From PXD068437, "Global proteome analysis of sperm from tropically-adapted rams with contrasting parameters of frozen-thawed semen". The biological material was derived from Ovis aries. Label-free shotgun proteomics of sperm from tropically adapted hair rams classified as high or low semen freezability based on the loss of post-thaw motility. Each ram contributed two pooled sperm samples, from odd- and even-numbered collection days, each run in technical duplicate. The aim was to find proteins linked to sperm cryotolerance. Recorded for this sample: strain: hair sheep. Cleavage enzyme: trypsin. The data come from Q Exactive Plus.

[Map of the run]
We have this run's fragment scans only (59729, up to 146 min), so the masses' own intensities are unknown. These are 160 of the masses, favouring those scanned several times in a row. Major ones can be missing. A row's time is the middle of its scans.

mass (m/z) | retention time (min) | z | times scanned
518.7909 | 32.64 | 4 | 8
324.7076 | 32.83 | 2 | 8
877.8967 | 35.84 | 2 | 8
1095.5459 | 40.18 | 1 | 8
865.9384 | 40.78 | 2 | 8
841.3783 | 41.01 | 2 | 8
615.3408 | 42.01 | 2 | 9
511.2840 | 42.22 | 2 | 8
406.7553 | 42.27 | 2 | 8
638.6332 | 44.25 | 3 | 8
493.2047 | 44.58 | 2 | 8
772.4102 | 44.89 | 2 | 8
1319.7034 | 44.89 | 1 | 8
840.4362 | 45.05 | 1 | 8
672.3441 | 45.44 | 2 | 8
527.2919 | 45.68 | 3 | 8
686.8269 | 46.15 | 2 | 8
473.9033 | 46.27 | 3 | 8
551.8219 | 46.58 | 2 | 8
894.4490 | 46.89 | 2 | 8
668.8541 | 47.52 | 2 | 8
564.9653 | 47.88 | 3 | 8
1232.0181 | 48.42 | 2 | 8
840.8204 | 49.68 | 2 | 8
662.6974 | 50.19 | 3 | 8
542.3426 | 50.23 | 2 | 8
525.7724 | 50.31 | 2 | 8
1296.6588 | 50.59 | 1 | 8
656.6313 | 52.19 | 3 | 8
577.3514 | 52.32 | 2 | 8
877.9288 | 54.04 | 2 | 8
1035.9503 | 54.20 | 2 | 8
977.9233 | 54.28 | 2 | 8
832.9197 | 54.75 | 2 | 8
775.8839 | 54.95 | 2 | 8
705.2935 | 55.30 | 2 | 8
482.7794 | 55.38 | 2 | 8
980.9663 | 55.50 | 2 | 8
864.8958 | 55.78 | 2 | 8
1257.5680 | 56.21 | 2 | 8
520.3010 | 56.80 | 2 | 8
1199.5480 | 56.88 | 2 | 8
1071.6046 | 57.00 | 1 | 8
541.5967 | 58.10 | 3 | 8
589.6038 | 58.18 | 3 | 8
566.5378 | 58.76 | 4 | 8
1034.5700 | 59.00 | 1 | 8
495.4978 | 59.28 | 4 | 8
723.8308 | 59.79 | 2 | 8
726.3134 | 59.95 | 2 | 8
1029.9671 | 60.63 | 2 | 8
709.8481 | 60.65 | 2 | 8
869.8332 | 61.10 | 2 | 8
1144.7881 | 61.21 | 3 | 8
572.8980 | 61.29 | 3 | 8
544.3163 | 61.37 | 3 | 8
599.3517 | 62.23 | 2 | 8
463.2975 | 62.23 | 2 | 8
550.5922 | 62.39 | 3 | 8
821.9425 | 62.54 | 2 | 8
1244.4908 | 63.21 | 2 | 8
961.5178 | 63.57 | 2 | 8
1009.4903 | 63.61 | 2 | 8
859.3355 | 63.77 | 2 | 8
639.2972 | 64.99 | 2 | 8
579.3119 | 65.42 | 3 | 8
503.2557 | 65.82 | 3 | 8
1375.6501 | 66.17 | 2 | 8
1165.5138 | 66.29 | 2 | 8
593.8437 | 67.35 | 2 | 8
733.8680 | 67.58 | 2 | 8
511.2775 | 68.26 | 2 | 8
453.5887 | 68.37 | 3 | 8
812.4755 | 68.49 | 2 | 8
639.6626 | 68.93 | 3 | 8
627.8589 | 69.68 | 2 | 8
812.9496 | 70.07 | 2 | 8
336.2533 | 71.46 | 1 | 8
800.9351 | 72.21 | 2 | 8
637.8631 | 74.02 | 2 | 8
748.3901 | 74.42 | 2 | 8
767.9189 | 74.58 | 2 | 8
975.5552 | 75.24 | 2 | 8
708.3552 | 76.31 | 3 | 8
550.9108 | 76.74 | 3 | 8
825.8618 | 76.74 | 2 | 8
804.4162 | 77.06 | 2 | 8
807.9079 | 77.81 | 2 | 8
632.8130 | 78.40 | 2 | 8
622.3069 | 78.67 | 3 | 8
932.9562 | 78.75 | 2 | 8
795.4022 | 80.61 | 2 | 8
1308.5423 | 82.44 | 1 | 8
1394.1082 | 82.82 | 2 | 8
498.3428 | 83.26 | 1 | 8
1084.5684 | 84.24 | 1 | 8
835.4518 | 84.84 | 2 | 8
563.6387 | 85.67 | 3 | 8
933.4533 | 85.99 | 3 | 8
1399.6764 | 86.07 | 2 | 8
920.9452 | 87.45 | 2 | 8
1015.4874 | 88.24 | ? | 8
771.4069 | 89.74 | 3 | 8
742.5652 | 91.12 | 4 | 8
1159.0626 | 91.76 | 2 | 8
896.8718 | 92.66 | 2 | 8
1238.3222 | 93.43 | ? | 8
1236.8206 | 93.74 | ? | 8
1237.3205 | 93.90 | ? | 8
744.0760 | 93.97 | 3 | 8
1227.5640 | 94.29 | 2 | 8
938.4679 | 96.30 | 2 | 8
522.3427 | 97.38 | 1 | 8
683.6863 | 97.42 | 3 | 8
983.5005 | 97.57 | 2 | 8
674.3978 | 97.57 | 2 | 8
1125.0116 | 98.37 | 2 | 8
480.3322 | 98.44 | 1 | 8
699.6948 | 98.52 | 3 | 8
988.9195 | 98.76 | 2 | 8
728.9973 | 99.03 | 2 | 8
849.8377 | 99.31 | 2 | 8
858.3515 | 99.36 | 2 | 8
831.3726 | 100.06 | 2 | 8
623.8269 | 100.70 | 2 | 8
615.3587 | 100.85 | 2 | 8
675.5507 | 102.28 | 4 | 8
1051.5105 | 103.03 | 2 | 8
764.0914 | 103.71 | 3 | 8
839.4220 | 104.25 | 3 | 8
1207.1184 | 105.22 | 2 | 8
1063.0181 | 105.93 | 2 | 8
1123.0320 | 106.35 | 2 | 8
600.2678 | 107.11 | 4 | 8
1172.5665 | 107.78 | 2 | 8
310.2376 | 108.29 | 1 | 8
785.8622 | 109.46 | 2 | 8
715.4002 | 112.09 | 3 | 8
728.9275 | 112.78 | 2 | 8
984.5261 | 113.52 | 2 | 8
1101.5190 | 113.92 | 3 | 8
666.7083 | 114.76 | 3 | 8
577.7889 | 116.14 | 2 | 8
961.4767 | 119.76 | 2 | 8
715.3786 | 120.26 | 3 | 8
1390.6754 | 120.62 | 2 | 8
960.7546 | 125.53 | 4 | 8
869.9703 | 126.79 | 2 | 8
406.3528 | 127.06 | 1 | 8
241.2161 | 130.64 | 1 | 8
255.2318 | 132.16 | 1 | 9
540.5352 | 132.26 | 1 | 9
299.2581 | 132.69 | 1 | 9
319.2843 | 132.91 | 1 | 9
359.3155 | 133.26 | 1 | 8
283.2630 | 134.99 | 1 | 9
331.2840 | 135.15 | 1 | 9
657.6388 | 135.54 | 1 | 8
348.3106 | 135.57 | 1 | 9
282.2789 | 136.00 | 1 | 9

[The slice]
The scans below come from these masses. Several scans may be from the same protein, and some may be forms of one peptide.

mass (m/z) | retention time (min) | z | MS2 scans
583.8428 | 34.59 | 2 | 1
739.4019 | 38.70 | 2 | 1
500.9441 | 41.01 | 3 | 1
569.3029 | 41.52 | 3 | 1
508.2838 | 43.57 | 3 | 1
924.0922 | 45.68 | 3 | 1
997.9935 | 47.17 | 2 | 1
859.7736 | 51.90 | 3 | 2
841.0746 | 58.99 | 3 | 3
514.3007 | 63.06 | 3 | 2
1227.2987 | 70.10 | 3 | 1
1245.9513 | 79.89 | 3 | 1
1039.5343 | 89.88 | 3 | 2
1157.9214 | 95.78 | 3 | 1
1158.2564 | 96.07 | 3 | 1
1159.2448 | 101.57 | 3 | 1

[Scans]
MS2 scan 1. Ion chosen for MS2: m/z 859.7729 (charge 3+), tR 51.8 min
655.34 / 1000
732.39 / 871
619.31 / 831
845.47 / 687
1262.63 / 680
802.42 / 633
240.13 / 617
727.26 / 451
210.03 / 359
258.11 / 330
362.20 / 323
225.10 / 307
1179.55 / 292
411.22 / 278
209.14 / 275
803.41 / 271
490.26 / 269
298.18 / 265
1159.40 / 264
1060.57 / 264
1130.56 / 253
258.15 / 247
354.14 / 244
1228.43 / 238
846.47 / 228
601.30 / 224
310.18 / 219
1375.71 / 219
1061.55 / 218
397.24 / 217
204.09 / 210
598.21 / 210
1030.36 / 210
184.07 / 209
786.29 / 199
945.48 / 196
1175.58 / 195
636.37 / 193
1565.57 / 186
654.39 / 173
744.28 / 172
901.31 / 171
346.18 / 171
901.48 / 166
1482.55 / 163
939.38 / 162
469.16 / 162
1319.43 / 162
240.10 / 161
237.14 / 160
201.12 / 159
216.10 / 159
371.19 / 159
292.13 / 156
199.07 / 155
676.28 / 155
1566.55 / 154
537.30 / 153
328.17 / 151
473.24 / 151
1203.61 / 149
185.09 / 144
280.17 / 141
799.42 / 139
Interpretation: EKPSIVYQQELSDSQLIEQSQK
ID confidence: 99%
Peak labels: y3 362.20; y4 490.26; y5 619.31; y6 732.39; y7 845.47; y9 1060.57; y10 1175.58; y11 1262.63; y12 1375.71; b2 258.15; b6 654.39; y4-NH3 473.24; y5-H2O 601.30; b2-H2O 240.13; b5-H2O 537.30; b6-H2O 636.37; b7-H2O 799.42; int(PSI-H2O) 280.17; int(PSI) 298.18; int(QEL) 371.19; int(PSIV) 397.24

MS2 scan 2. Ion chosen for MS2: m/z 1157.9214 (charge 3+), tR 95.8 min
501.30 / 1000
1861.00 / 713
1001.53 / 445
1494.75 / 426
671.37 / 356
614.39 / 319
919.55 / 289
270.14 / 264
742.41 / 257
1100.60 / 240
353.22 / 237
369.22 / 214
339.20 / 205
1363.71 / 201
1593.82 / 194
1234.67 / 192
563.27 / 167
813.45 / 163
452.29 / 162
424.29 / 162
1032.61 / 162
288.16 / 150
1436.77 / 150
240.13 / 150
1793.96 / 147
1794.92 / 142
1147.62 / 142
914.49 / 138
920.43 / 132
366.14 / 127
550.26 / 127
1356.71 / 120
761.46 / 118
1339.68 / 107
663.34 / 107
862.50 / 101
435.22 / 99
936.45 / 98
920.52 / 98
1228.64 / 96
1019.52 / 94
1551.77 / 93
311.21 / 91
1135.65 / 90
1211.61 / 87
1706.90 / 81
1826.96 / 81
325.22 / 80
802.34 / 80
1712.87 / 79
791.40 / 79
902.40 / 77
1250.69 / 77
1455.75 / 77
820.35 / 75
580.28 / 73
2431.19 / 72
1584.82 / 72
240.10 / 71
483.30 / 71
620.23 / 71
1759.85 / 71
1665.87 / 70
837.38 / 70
Interpretation: SSIFYQQELPDSHLIQEVQQVSTAAGPLEQK with an M+1 precursor
ID confidence: 85%
Peak labels: y6 671.37; y7 742.41; y8 813.45; y9 914.49; y10 1001.53; y11 1100.60; y12 1228.64; y13 1356.71; y15 1584.82; y16 1712.87; b3 288.16; b4 435.22; y13-NH3 1339.68; b3-H2O 270.14; b5-H2O 580.28; b7-NH3 837.38; int(AGPL) 339.20; int(PDSHL) 550.26; int(PDSHLI) 663.34

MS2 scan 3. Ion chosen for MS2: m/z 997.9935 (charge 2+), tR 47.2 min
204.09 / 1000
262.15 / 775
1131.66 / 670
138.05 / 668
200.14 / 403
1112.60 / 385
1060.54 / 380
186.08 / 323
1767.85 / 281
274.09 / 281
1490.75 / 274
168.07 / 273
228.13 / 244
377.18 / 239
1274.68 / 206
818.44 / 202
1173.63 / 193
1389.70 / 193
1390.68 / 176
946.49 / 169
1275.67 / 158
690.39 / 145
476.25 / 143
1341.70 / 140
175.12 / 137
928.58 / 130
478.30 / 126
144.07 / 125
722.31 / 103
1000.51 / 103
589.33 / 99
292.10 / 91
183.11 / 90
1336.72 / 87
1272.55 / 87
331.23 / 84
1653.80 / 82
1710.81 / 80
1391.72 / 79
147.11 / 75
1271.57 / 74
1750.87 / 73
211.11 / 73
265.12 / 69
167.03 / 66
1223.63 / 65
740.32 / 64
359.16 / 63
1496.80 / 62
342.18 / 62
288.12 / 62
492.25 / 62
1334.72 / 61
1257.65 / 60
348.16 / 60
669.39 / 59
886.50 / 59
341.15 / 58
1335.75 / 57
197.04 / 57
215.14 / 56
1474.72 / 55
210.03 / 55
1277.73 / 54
Interpretation: NIGGYTDTLNQQTLVDSR
ID confidence: 99%
Peak labels: y1 175.12; y2 262.15; y3 377.18; y4 476.25; y5 589.33; y6 690.39; y7 818.44; y8 946.49; y9 1060.54; y10 1173.63; y12 1389.70; y13 1490.75; y14 1653.80; y16 1767.85; b2 228.13; b4 342.18; y11-NH3 1257.65; b2-NH3 211.11; a2 200.14; int(TL) 215.14; int(YT) 265.12

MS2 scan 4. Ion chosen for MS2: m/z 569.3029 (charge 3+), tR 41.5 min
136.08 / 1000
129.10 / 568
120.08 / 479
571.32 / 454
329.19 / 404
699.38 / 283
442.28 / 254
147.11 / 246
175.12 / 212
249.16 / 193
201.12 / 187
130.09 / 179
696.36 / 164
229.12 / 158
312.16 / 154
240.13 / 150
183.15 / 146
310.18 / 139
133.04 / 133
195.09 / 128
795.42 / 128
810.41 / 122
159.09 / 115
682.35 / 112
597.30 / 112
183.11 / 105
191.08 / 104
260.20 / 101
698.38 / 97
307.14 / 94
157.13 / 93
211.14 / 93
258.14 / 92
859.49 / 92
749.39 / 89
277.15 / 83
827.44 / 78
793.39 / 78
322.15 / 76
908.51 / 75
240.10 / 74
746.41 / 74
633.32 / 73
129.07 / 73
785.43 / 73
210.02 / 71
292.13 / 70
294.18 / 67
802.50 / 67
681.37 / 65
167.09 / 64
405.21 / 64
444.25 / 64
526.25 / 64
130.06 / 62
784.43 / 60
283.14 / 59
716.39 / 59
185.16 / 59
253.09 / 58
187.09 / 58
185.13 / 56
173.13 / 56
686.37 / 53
Interpretation: EKPITFYQQELPGR
ID confidence: 99%
Peak labels: y1 175.12; y3 329.19; y4 442.28; y5 571.32; y6 699.38; y7 827.44; b2 258.14; b6 716.39; y3-NH3 312.16; y5-H2O++ 277.15; y6-H2O 681.37; y6-NH3 682.35; y7-NH3 810.41; y7-H2O++ 405.21; b2-H2O 240.13; b6-H2O 698.38; int(PI-CO) 183.15; int(PI) 211.14; int(YQ) 292.13; F immonium 120.08; Y immonium 136.08

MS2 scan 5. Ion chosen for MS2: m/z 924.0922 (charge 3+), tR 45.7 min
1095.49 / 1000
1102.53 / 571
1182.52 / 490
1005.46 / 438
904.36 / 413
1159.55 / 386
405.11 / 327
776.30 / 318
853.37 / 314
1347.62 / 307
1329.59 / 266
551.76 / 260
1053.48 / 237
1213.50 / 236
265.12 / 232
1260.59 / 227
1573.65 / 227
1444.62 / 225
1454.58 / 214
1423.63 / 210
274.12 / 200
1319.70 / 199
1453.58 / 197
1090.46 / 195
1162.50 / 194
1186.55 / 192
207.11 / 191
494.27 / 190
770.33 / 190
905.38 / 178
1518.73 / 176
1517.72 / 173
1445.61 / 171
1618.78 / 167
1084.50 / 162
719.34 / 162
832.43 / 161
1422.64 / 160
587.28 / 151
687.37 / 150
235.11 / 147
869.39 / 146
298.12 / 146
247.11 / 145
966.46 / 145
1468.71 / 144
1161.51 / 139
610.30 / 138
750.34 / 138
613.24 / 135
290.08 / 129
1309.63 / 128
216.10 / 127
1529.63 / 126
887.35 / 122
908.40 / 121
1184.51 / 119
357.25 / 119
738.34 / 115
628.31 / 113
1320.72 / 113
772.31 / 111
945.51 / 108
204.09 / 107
Interpretation: FSSSLGQADQMTGLSTGPPGTYSHSEK
ID confidence: 90%
Peak labels: y5 587.28; y6 750.34; y8 908.40; y9 1005.46; y10 1102.53; y10++ 551.76; y11 1159.55; y12 1260.59; y13 1347.62; y15 1517.72; y16 1618.78; b2 235.11; b14 1423.63; y10-H2O 1084.50; y13-H2O 1329.59; a2 207.11; y15 isotope 1518.73

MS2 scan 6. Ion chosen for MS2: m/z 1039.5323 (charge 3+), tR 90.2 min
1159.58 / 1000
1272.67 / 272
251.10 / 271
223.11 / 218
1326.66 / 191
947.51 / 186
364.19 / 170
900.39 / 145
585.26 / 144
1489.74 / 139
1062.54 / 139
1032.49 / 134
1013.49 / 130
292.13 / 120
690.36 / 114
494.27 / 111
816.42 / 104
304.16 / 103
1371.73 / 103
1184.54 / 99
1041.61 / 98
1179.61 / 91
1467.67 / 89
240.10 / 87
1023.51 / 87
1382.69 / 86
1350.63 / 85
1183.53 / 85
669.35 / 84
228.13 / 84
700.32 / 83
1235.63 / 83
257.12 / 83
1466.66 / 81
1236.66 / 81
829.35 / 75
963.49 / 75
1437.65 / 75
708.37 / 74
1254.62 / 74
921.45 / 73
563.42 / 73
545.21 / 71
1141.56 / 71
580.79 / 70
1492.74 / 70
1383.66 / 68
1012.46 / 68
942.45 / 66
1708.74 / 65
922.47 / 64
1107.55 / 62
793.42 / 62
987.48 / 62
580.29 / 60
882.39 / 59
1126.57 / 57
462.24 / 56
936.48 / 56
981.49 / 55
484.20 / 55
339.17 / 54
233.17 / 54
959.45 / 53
Interpretation: SYLFGEKPSGLFYQQVLPDGSLTEEALK
ID confidence: 90%
Peak labels: y6 690.36; y9 947.51; y10 1062.54; y11 1159.58; y11++ 580.29; y12 1272.67; y13 1371.73; b2 251.10; b3 364.19; b8 922.47; b11 1179.61; b12 1326.66; b13 1489.74; y11-H2O 1141.56; a2 223.11; int(QV) 228.13; int(QQ) 257.12; int(YQ) 292.13; int(FGEK) 462.24; y11++ isotope 580.79

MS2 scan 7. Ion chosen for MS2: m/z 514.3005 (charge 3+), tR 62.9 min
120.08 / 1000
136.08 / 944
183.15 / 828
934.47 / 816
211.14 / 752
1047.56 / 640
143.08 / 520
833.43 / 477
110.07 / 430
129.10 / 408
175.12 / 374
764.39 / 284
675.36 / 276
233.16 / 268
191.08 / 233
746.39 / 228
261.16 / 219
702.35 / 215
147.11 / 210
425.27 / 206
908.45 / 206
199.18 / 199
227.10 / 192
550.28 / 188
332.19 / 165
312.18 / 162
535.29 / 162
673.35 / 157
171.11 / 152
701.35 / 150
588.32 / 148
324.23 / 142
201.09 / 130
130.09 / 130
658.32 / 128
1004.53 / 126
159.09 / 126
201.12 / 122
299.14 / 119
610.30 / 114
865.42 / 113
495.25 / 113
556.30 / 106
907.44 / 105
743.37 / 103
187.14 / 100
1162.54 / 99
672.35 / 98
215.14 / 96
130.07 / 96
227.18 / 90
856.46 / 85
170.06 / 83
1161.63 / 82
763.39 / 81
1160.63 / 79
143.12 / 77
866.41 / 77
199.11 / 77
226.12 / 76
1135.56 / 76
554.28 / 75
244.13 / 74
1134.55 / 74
Interpretation: IGIPIITSASYLHR
ID confidence: 99%
Peak labels: y1 175.12; y2 312.18; y3 425.27; y4 588.32; y5 675.36; y6 746.39; y7 833.43; y8 934.47; y9 1047.56; y10 1160.63; b2 171.11; y5-NH3 658.32; a2 143.12; int(IPI) 324.23; H immonium 110.07; Y immonium 136.08; y10 isotope 1161.63

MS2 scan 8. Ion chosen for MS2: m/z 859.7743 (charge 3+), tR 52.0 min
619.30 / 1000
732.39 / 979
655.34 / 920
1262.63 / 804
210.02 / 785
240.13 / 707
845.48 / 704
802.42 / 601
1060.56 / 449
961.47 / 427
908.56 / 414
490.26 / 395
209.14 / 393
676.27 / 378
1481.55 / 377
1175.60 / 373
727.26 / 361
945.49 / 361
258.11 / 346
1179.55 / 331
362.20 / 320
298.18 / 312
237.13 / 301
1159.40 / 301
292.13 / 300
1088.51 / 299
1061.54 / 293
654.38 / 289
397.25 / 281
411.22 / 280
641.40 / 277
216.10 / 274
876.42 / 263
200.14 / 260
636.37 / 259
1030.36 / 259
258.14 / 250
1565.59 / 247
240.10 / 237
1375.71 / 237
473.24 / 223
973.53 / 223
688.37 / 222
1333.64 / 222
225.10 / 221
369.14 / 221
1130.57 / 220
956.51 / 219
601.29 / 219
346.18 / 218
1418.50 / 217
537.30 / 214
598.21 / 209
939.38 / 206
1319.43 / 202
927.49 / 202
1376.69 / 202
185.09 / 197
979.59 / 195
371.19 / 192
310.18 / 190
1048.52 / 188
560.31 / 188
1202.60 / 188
The same precursor as scan 1 and at about the same time. Shared peaks include scan 1's y4, y5, y6, y7, y9, y10, y11 and y12.
Interpretation: EKPSIVYQQELSDSQLIEQSQK
ID confidence: 99%
Peak labels: y3 362.20; y4 490.26; y5 619.30; y6 732.39; y7 845.48; y8 973.53; y9 1060.56; y10 1175.60; y11 1262.63; y12 1375.71; y12++ 688.37; b2 258.14; b6 654.38; b8 945.49; b10 1202.60; y4-NH3 473.24; y5-H2O 601.29; y8-NH3 956.51; b2-H2O 240.13; b5-H2O 537.30; b6-H2O 636.37; b8-H2O 927.49; int(PS) 185.09; int(SQ) 216.10; int(QE-H2O) 240.10; int(QE) 258.11; int(YQ) 292.13; int(PSI) 298.18; int(QEL) 371.19; int(PSIV) 397.25; int(PSIVY) 560.31

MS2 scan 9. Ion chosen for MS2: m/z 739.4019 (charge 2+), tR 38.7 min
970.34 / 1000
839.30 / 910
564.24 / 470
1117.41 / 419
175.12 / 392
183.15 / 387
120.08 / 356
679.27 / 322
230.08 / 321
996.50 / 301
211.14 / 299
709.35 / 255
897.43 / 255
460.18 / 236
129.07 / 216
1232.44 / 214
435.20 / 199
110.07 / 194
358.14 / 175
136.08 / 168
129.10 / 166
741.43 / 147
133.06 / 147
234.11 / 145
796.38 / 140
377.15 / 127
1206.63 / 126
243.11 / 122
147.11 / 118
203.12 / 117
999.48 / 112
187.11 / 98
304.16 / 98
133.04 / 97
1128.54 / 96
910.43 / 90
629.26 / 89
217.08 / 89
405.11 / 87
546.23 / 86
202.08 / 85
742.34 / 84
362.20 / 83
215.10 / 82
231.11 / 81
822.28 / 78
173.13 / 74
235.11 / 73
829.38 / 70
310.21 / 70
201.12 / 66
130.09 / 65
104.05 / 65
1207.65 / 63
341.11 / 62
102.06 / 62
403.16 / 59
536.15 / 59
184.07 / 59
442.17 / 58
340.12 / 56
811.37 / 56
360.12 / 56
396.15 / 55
Interpretation: TGIPIVTSPSYSQK
ID confidence: 90%
Peak labels: y1 147.11; y3 362.20; y6 709.35; y7 796.38; y8 897.43; y9 996.50; y11 1206.63; y1-H2O 129.10; y1-NH3 130.09; Y immonium 136.08

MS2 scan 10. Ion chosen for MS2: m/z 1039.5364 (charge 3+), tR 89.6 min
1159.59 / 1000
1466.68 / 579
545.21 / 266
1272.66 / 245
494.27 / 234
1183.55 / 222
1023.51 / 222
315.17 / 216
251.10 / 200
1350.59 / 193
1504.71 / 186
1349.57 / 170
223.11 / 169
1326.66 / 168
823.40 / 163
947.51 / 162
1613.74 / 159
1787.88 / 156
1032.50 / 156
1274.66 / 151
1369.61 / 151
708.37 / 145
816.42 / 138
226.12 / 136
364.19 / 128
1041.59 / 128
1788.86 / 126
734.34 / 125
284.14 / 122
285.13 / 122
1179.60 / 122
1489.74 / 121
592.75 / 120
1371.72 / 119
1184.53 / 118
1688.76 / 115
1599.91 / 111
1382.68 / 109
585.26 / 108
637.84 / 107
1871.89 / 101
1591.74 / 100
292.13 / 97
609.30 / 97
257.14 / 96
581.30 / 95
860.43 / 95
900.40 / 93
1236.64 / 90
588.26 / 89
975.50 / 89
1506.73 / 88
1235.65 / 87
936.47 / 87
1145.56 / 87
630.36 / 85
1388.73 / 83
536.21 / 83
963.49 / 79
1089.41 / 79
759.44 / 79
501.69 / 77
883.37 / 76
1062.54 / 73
The same precursor as scan 6. The peaks in common include that scan's b11, b12, b13, y9, y10, y11, y12 and y13.
Interpretation: SYLFGEKPSGLFYQQVLPDGSLTEEALK
ID confidence: 90%
Peak labels: y9 947.51; y10 1062.54; y11 1159.59; y12 1272.66; y13 1371.72; b2 251.10; b3 364.19; b11 1179.60; b12 1326.66; b13 1489.74; b11-H2O++ 581.30; a2 223.11; int(GEK) 315.17

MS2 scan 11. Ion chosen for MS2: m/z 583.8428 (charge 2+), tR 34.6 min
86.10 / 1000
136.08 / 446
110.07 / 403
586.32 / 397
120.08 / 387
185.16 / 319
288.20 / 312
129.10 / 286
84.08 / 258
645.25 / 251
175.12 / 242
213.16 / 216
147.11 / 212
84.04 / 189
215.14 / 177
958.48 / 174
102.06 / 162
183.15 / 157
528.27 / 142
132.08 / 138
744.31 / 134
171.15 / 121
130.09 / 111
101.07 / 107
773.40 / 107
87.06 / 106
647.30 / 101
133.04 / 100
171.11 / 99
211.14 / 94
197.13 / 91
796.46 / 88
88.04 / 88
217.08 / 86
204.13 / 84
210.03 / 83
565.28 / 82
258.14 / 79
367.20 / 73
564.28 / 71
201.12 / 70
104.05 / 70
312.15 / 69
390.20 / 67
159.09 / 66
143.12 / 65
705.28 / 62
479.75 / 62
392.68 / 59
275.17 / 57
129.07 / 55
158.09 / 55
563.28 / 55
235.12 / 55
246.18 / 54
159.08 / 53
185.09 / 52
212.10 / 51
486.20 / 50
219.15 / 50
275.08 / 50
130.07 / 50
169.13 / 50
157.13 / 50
Interpretation: VLASPIPVDQK
ID confidence: 99%
Peak labels: y1 147.11; y2 275.17; y3 390.20; y5 586.32; y7 796.46; b2 213.16; y1-H2O 129.10; y1-NH3 130.09; y2-NH3 258.14; a2 185.16; int(PVD) 312.15; Q-NH3 immonium 84.04; K-NH3 immonium 84.08; L/I immonium 86.10; D immonium 88.04; Q immonium 101.07

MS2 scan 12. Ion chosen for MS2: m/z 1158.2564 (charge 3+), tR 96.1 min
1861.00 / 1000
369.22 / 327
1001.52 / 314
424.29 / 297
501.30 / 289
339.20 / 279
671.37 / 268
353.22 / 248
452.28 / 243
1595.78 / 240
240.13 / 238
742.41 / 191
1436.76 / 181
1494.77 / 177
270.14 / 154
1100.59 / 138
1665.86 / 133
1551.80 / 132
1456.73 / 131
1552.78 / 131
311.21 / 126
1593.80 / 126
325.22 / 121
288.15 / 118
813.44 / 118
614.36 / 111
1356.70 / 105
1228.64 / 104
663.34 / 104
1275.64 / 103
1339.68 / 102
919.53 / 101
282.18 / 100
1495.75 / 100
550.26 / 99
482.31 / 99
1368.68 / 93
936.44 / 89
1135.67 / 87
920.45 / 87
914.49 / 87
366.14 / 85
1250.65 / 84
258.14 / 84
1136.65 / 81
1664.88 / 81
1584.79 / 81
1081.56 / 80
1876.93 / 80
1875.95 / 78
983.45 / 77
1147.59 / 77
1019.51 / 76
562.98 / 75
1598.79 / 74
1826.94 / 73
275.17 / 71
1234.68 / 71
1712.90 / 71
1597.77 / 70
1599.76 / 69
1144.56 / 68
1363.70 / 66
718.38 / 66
Interpretation: SSIFYQQELPDSHLIQEVQQVSTAAGPLEQK with an M+2 precursor
ID confidence: 90%
Peak labels: y2 275.17; y6 671.37; y7 742.41; y8 813.44; y9 914.49; y10 1001.52; y11 1100.59; y12 1228.64; y13 1356.70; y16 1712.90; b3 288.15; b8 983.45; b29++ 1598.79; y2-NH3 258.14; y13-NH3 1339.68; b3-H2O 270.14; int(AGPL) 339.20; int(PDSHL) 550.26; int(PDSHLI) 663.34

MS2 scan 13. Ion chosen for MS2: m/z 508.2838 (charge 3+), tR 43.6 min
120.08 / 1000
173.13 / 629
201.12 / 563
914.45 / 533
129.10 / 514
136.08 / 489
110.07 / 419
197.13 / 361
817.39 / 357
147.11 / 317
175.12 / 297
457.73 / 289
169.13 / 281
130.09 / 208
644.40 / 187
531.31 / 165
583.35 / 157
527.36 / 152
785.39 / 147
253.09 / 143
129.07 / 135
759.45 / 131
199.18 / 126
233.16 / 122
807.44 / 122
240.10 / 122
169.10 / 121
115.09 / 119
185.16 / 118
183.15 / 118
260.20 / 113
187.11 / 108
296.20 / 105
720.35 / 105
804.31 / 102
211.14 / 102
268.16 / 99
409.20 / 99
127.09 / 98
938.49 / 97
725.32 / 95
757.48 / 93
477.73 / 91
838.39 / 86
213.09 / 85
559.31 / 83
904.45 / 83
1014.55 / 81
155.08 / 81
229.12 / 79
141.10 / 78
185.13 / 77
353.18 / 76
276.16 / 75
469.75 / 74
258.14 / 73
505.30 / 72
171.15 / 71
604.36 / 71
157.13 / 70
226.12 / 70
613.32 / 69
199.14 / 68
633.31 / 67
Interpretation: TVLPVVPPSSFSHR
ID confidence: 90%
Peak labels: y1 175.12; y5 633.31; y6 720.35; y7 817.39; y7++ 409.20; y8 914.45; y8++ 457.73; b2 201.12; b3-H2O 296.20; a2 173.13; H immonium 110.07; F immonium 120.08

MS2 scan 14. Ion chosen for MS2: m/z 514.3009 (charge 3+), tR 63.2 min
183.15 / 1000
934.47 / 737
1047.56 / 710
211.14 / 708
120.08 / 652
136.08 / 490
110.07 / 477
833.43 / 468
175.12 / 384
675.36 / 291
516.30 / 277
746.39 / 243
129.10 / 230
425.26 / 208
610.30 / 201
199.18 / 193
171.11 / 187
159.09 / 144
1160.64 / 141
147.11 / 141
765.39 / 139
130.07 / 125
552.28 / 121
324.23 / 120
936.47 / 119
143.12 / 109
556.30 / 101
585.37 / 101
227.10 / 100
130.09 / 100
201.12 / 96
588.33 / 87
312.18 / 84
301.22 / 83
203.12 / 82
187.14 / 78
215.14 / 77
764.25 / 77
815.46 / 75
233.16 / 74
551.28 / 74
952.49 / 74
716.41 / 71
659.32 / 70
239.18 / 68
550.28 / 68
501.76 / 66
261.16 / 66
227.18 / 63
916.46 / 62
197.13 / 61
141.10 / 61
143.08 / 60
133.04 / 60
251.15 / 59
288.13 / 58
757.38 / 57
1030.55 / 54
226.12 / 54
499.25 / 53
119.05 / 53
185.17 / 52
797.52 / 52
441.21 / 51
The same precursor as scan 7 and at about the same time. Recurring here: scan 7's y3, y4, y5, y6, y7, y8, y9 and y10.
Interpretation: IGIPIITSASYLHR
ID confidence: 99%
Peak labels: y1 175.12; y2 312.18; y3 425.26; y4 588.33; y5 675.36; y6 746.39; y7 833.43; y8 934.47; y9 1047.56; y10 1160.64; b2 171.11; y8-H2O 916.46; a2 143.12; int(IP-CO) 183.15; int(IT-CO) 187.14; int(IT-H2O) 197.13; int(II-CO) 199.18; int(IP) 211.14; int(IT) 215.14; int(II) 227.18; int(LH) 251.15; int(IPI) 324.23; H immonium 110.07; Y immonium 136.08

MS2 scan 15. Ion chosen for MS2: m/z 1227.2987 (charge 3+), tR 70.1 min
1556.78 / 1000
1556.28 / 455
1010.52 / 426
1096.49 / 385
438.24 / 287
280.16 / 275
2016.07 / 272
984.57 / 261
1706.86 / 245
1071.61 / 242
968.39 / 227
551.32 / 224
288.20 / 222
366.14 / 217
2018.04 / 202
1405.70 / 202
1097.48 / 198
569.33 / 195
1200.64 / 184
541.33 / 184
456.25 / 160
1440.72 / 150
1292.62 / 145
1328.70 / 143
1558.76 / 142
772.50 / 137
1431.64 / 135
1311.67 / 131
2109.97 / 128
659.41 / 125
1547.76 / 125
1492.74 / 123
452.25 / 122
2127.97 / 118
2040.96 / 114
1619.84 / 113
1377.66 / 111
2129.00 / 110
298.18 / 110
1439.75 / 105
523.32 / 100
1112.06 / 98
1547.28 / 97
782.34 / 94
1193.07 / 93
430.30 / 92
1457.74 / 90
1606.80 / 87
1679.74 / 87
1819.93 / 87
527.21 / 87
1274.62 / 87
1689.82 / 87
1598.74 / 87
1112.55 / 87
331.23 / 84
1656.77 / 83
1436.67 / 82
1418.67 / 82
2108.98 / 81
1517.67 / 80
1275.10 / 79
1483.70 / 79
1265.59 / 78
Interpretation: TGIPTVPPSSYSYGEKPVISYQQESPDLTQVALK
ID confidence: 90%
Peak labels: y3 331.23; y4 430.30; y6 659.41; y7 772.50; y9 984.57; y10 1071.61; y11 1200.64; y12 1328.70; y14 1619.84; y15 1706.86; y16 1819.93; y18 2016.07; y28++ 1556.28; b6 569.33; b21++ 1112.55; y5-NH3 541.33; y12-NH3 1311.67; y13-NH3 1439.75; y15-NH3 1689.82; y28-H2O++ 1547.28; y28-NH3++ 1547.76; b5-H2O 452.25; b6-H2O 551.32; int(PTV-H2O) 280.16; int(PTV) 298.18; y28++ isotope 1556.78

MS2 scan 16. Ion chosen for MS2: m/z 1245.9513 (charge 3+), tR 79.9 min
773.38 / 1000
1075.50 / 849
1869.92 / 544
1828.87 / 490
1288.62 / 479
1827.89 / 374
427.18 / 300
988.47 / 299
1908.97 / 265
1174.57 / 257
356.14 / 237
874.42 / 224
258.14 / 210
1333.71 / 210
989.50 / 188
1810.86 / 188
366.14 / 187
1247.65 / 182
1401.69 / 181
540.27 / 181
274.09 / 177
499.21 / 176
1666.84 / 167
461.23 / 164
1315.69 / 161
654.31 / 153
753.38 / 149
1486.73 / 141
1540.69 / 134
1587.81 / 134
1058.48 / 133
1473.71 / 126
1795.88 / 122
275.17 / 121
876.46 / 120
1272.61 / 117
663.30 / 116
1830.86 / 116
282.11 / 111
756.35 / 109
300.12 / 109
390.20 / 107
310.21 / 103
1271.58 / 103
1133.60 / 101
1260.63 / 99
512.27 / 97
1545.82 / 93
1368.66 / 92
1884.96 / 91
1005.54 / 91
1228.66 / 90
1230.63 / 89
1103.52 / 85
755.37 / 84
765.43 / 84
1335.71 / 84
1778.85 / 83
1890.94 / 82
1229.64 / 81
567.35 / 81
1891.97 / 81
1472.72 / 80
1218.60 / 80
Interpretation: EKPIVFYQQISPDSYLPEEALNVSNTPSQADQK
ID confidence: 99%
Peak labels: y2 275.17; y3 390.20; y4 461.23; y7 773.38; y8 874.42; y9 988.47; y10 1075.50; y11 1174.57; y12 1288.62; y13 1401.69; y14 1472.72; y17 1827.89; b2 258.14; b5 567.35; b8 1005.54; b9 1133.60; b11 1333.71; b13 1545.82; b15 1795.88; b16 1908.97; y7-H2O 755.37; y7-NH3 756.35; y10-NH3 1058.48; y12-NH3 1271.58; y17-NH3 1810.86; b10-H2O 1228.66; b10-NH3 1229.64; b11-H2O 1315.69; b15-NH3 1778.85; b16-H2O 1890.94; b16-NH3 1891.97; b26-NH3++ 1473.71; int(SPD-H2O) 282.11; int(SPD) 300.12; int(PIV) 310.21; int(PEE) 356.14; int(PEEA) 427.18; int(PSQAD) 499.21; int(PEEAL) 540.27; int(PEEALN) 654.31; b10-NH3 isotope 1230.63

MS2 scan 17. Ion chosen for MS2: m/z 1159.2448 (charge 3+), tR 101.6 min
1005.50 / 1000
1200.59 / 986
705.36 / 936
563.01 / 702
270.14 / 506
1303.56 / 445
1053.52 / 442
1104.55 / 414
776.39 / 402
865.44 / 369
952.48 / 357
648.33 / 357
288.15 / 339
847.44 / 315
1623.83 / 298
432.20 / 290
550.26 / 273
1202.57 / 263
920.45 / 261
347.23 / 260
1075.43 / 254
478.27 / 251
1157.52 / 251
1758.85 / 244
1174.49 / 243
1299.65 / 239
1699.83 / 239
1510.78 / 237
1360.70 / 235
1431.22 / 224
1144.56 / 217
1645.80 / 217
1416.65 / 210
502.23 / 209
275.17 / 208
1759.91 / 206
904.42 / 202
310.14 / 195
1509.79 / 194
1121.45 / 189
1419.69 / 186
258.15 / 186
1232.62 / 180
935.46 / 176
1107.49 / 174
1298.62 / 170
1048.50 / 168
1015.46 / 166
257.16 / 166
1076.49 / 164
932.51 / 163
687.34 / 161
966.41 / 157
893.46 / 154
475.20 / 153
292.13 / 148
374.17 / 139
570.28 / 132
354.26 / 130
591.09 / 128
Interpretation: SSIFYQQELPDSHLIQEVQQVSAAAGPFEQK with an M+1 precursor
ID confidence: 90%
Peak labels: y2 275.17; y5 648.33; y6 705.36; y7 776.39; y8 847.44; y10 1005.50; y11 1104.55; y12 1232.62; y13 1360.70; b3 288.15; b14 1645.80; b15 1758.85; y2-H2O 257.16; y2-NH3 258.15; y6-H2O 687.34; y16-NH3 1699.83; b3-H2O 270.14; b8-NH3 966.41; b16-NH3++ 935.46; int(PFE) 374.17; int(PFEQ) 502.23; int(PDSHL) 550.26

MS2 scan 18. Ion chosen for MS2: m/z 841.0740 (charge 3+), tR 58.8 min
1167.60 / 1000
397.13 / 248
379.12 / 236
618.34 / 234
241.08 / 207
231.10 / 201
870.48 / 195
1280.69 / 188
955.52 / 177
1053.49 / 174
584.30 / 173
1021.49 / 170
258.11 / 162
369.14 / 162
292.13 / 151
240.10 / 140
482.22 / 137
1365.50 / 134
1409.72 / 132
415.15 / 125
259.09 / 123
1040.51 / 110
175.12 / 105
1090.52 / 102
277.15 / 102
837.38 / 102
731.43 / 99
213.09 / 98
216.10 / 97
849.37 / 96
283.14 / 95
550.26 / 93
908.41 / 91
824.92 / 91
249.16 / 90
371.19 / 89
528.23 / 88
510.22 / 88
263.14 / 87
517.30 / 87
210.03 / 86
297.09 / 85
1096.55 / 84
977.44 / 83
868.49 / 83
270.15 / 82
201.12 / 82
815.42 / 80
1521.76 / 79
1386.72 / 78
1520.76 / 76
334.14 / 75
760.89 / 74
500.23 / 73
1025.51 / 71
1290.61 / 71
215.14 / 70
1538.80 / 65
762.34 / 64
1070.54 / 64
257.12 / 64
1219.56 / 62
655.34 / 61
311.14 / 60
Interpretation: EESSIFYQQELPDSHITGEALK
ID confidence: 90%
Peak labels: y5 517.30; y6 618.34; y7 731.43; y8 868.49; y9 955.52; y10 1070.54; y11 1167.60; y11++ 584.30; y12 1280.69; y13 1409.72; b2 259.09; y14-NH3 1520.76; y14-NH3++ 760.89; y15-NH3++ 824.92; b2-H2O 241.08; b4-H2O 415.15; b5-H2O 528.23; a2 231.10; int(SI) 201.12; int(PD) 213.09; int(IT) 215.14; int(QE-H2O) 240.10; int(QQ) 257.12; int(QE) 258.11; int(FY-CO) 283.14; int(YQ) 292.13; int(FY) 311.14; int(QEL) 371.19; y14-NH3 isotope 1521.76

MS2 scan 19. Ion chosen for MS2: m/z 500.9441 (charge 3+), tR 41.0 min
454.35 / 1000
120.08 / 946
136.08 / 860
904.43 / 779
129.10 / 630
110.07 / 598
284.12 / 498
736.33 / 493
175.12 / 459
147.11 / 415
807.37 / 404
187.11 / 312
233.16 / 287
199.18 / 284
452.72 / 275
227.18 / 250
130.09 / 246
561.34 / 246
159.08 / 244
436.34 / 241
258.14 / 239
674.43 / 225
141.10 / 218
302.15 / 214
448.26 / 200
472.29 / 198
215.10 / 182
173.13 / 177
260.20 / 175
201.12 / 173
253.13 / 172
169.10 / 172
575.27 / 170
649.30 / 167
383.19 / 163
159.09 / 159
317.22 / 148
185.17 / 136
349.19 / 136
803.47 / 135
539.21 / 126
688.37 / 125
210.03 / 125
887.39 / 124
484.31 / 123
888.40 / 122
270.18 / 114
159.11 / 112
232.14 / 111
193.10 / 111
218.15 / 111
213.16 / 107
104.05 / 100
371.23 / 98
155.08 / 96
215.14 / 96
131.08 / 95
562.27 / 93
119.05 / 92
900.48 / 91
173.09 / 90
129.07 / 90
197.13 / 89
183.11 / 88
Interpretation: TGVLLLPASSYSHR
ID confidence: 99%
Peak labels: y1 175.12; y4 562.27; y5 649.30; y6 736.33; y7 807.37; y8 904.43; y8++ 452.72; b2 159.08; b3 258.14; b4 371.23; b5 484.31; a2 131.08; int(GVL) 270.18; H immonium 110.07; Y immonium 136.08

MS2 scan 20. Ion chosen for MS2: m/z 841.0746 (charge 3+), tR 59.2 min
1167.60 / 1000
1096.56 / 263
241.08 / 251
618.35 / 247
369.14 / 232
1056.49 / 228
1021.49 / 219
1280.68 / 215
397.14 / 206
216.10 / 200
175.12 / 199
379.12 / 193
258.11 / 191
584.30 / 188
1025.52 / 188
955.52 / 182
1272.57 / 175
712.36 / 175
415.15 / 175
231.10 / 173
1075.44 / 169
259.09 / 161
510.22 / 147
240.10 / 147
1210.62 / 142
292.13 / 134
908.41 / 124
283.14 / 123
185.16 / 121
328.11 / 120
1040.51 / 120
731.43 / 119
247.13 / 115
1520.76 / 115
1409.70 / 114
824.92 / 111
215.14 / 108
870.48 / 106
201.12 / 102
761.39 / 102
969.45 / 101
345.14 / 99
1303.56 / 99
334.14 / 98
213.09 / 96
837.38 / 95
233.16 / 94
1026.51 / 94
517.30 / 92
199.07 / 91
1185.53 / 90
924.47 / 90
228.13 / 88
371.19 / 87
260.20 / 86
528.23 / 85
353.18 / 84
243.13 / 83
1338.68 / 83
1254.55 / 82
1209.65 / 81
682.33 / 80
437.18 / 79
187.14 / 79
Same precursor as scan 18 and at about the same time. Recurring here: scan 18's b2, y5, y6, y7, y9, y11, y11++ and y12.
Interpretation: EESSIFYQQELPDSHITGEALK
ID confidence: 90%
Peak labels: y2 260.20; y5 517.30; y6 618.35; y7 731.43; y9 955.52; y11 1167.60; y11++ 584.30; y12 1280.68; b2 259.09; y14-NH3 1520.76; y15-NH3++ 824.92; b2-H2O 241.08; b3-H2O 328.11; b4-H2O 415.15; b5-H2O 528.23; a2 231.10; int(GEA-H2O) 240.10; int(GEA) 258.11; int(QEL-H2O) 353.18; int(QEL) 371.19; int(PDSH) 437.18

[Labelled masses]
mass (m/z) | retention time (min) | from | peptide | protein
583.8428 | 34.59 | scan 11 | VLASPIPVDQK | ALMS1
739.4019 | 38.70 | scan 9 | TGIPIVTSPSYSQK | ALMS1
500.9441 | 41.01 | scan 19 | TGVLLLPASSYSHR | ALMS1
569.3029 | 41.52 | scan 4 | EKPITFYQQELPGR | ALMS1
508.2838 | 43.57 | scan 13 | TVLPVVPPSSFSHR | ALMS1
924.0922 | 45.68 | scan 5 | FSSSLGQADQMTGLSTGPPGTYSHSEK | ALMS1
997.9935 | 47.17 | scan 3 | NIGGYTDTLNQQTLVDSR | ALMS1
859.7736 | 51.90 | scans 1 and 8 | EKPSIVYQQELSDSQLIEQSQK | ALMS1
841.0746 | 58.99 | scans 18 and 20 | EESSIFYQQELPDSHITGEALK | ALMS1
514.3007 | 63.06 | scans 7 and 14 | IGIPIITSASYLHR | ALMS1
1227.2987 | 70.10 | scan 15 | TGIPTVPPSSYSYGEKPVISYQQESPDLTQVALK | ALMS1
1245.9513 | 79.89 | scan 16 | EKPIVFYQQISPDSYLPEEALNVSNTPSQADQK | ALMS1
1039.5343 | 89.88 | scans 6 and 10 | SYLFGEKPSGLFYQQVLPDGSLTEEALK | ALMS1
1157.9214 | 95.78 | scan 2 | SSIFYQQELPDSHLIQEVQQVSTAAGPLEQK with an M+1 precursor | ALMS1
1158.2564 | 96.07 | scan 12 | SSIFYQQELPDSHLIQEVQQVSTAAGPLEQK with an M+2 precursor | ALMS1
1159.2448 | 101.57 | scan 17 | SSIFYQQELPDSHLIQEVQQVSAAAGPFEQK with an M+1 precursor | ALMS1

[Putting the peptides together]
- Scans 1, 2, 3, 4, 5, 6, 7, 8, 9, 10, 11, 12, 13, 14, 15, 16, 17, 18, 19 and 20: 15 peptides of ALMS1 centrosome and basal body associated protein (ALMS1, A0AC11BBE9). These scans cover residues 1103-1120, 1269-1279, 1481-1502, 1530-1560, 1577-1607, 1749-1762, 1857-1870, 1898-1925, 1937-1950, 1997-2018, 2030-2076, 2124-2157, 2407-2420 and 2443-2469 of its 4415 residues.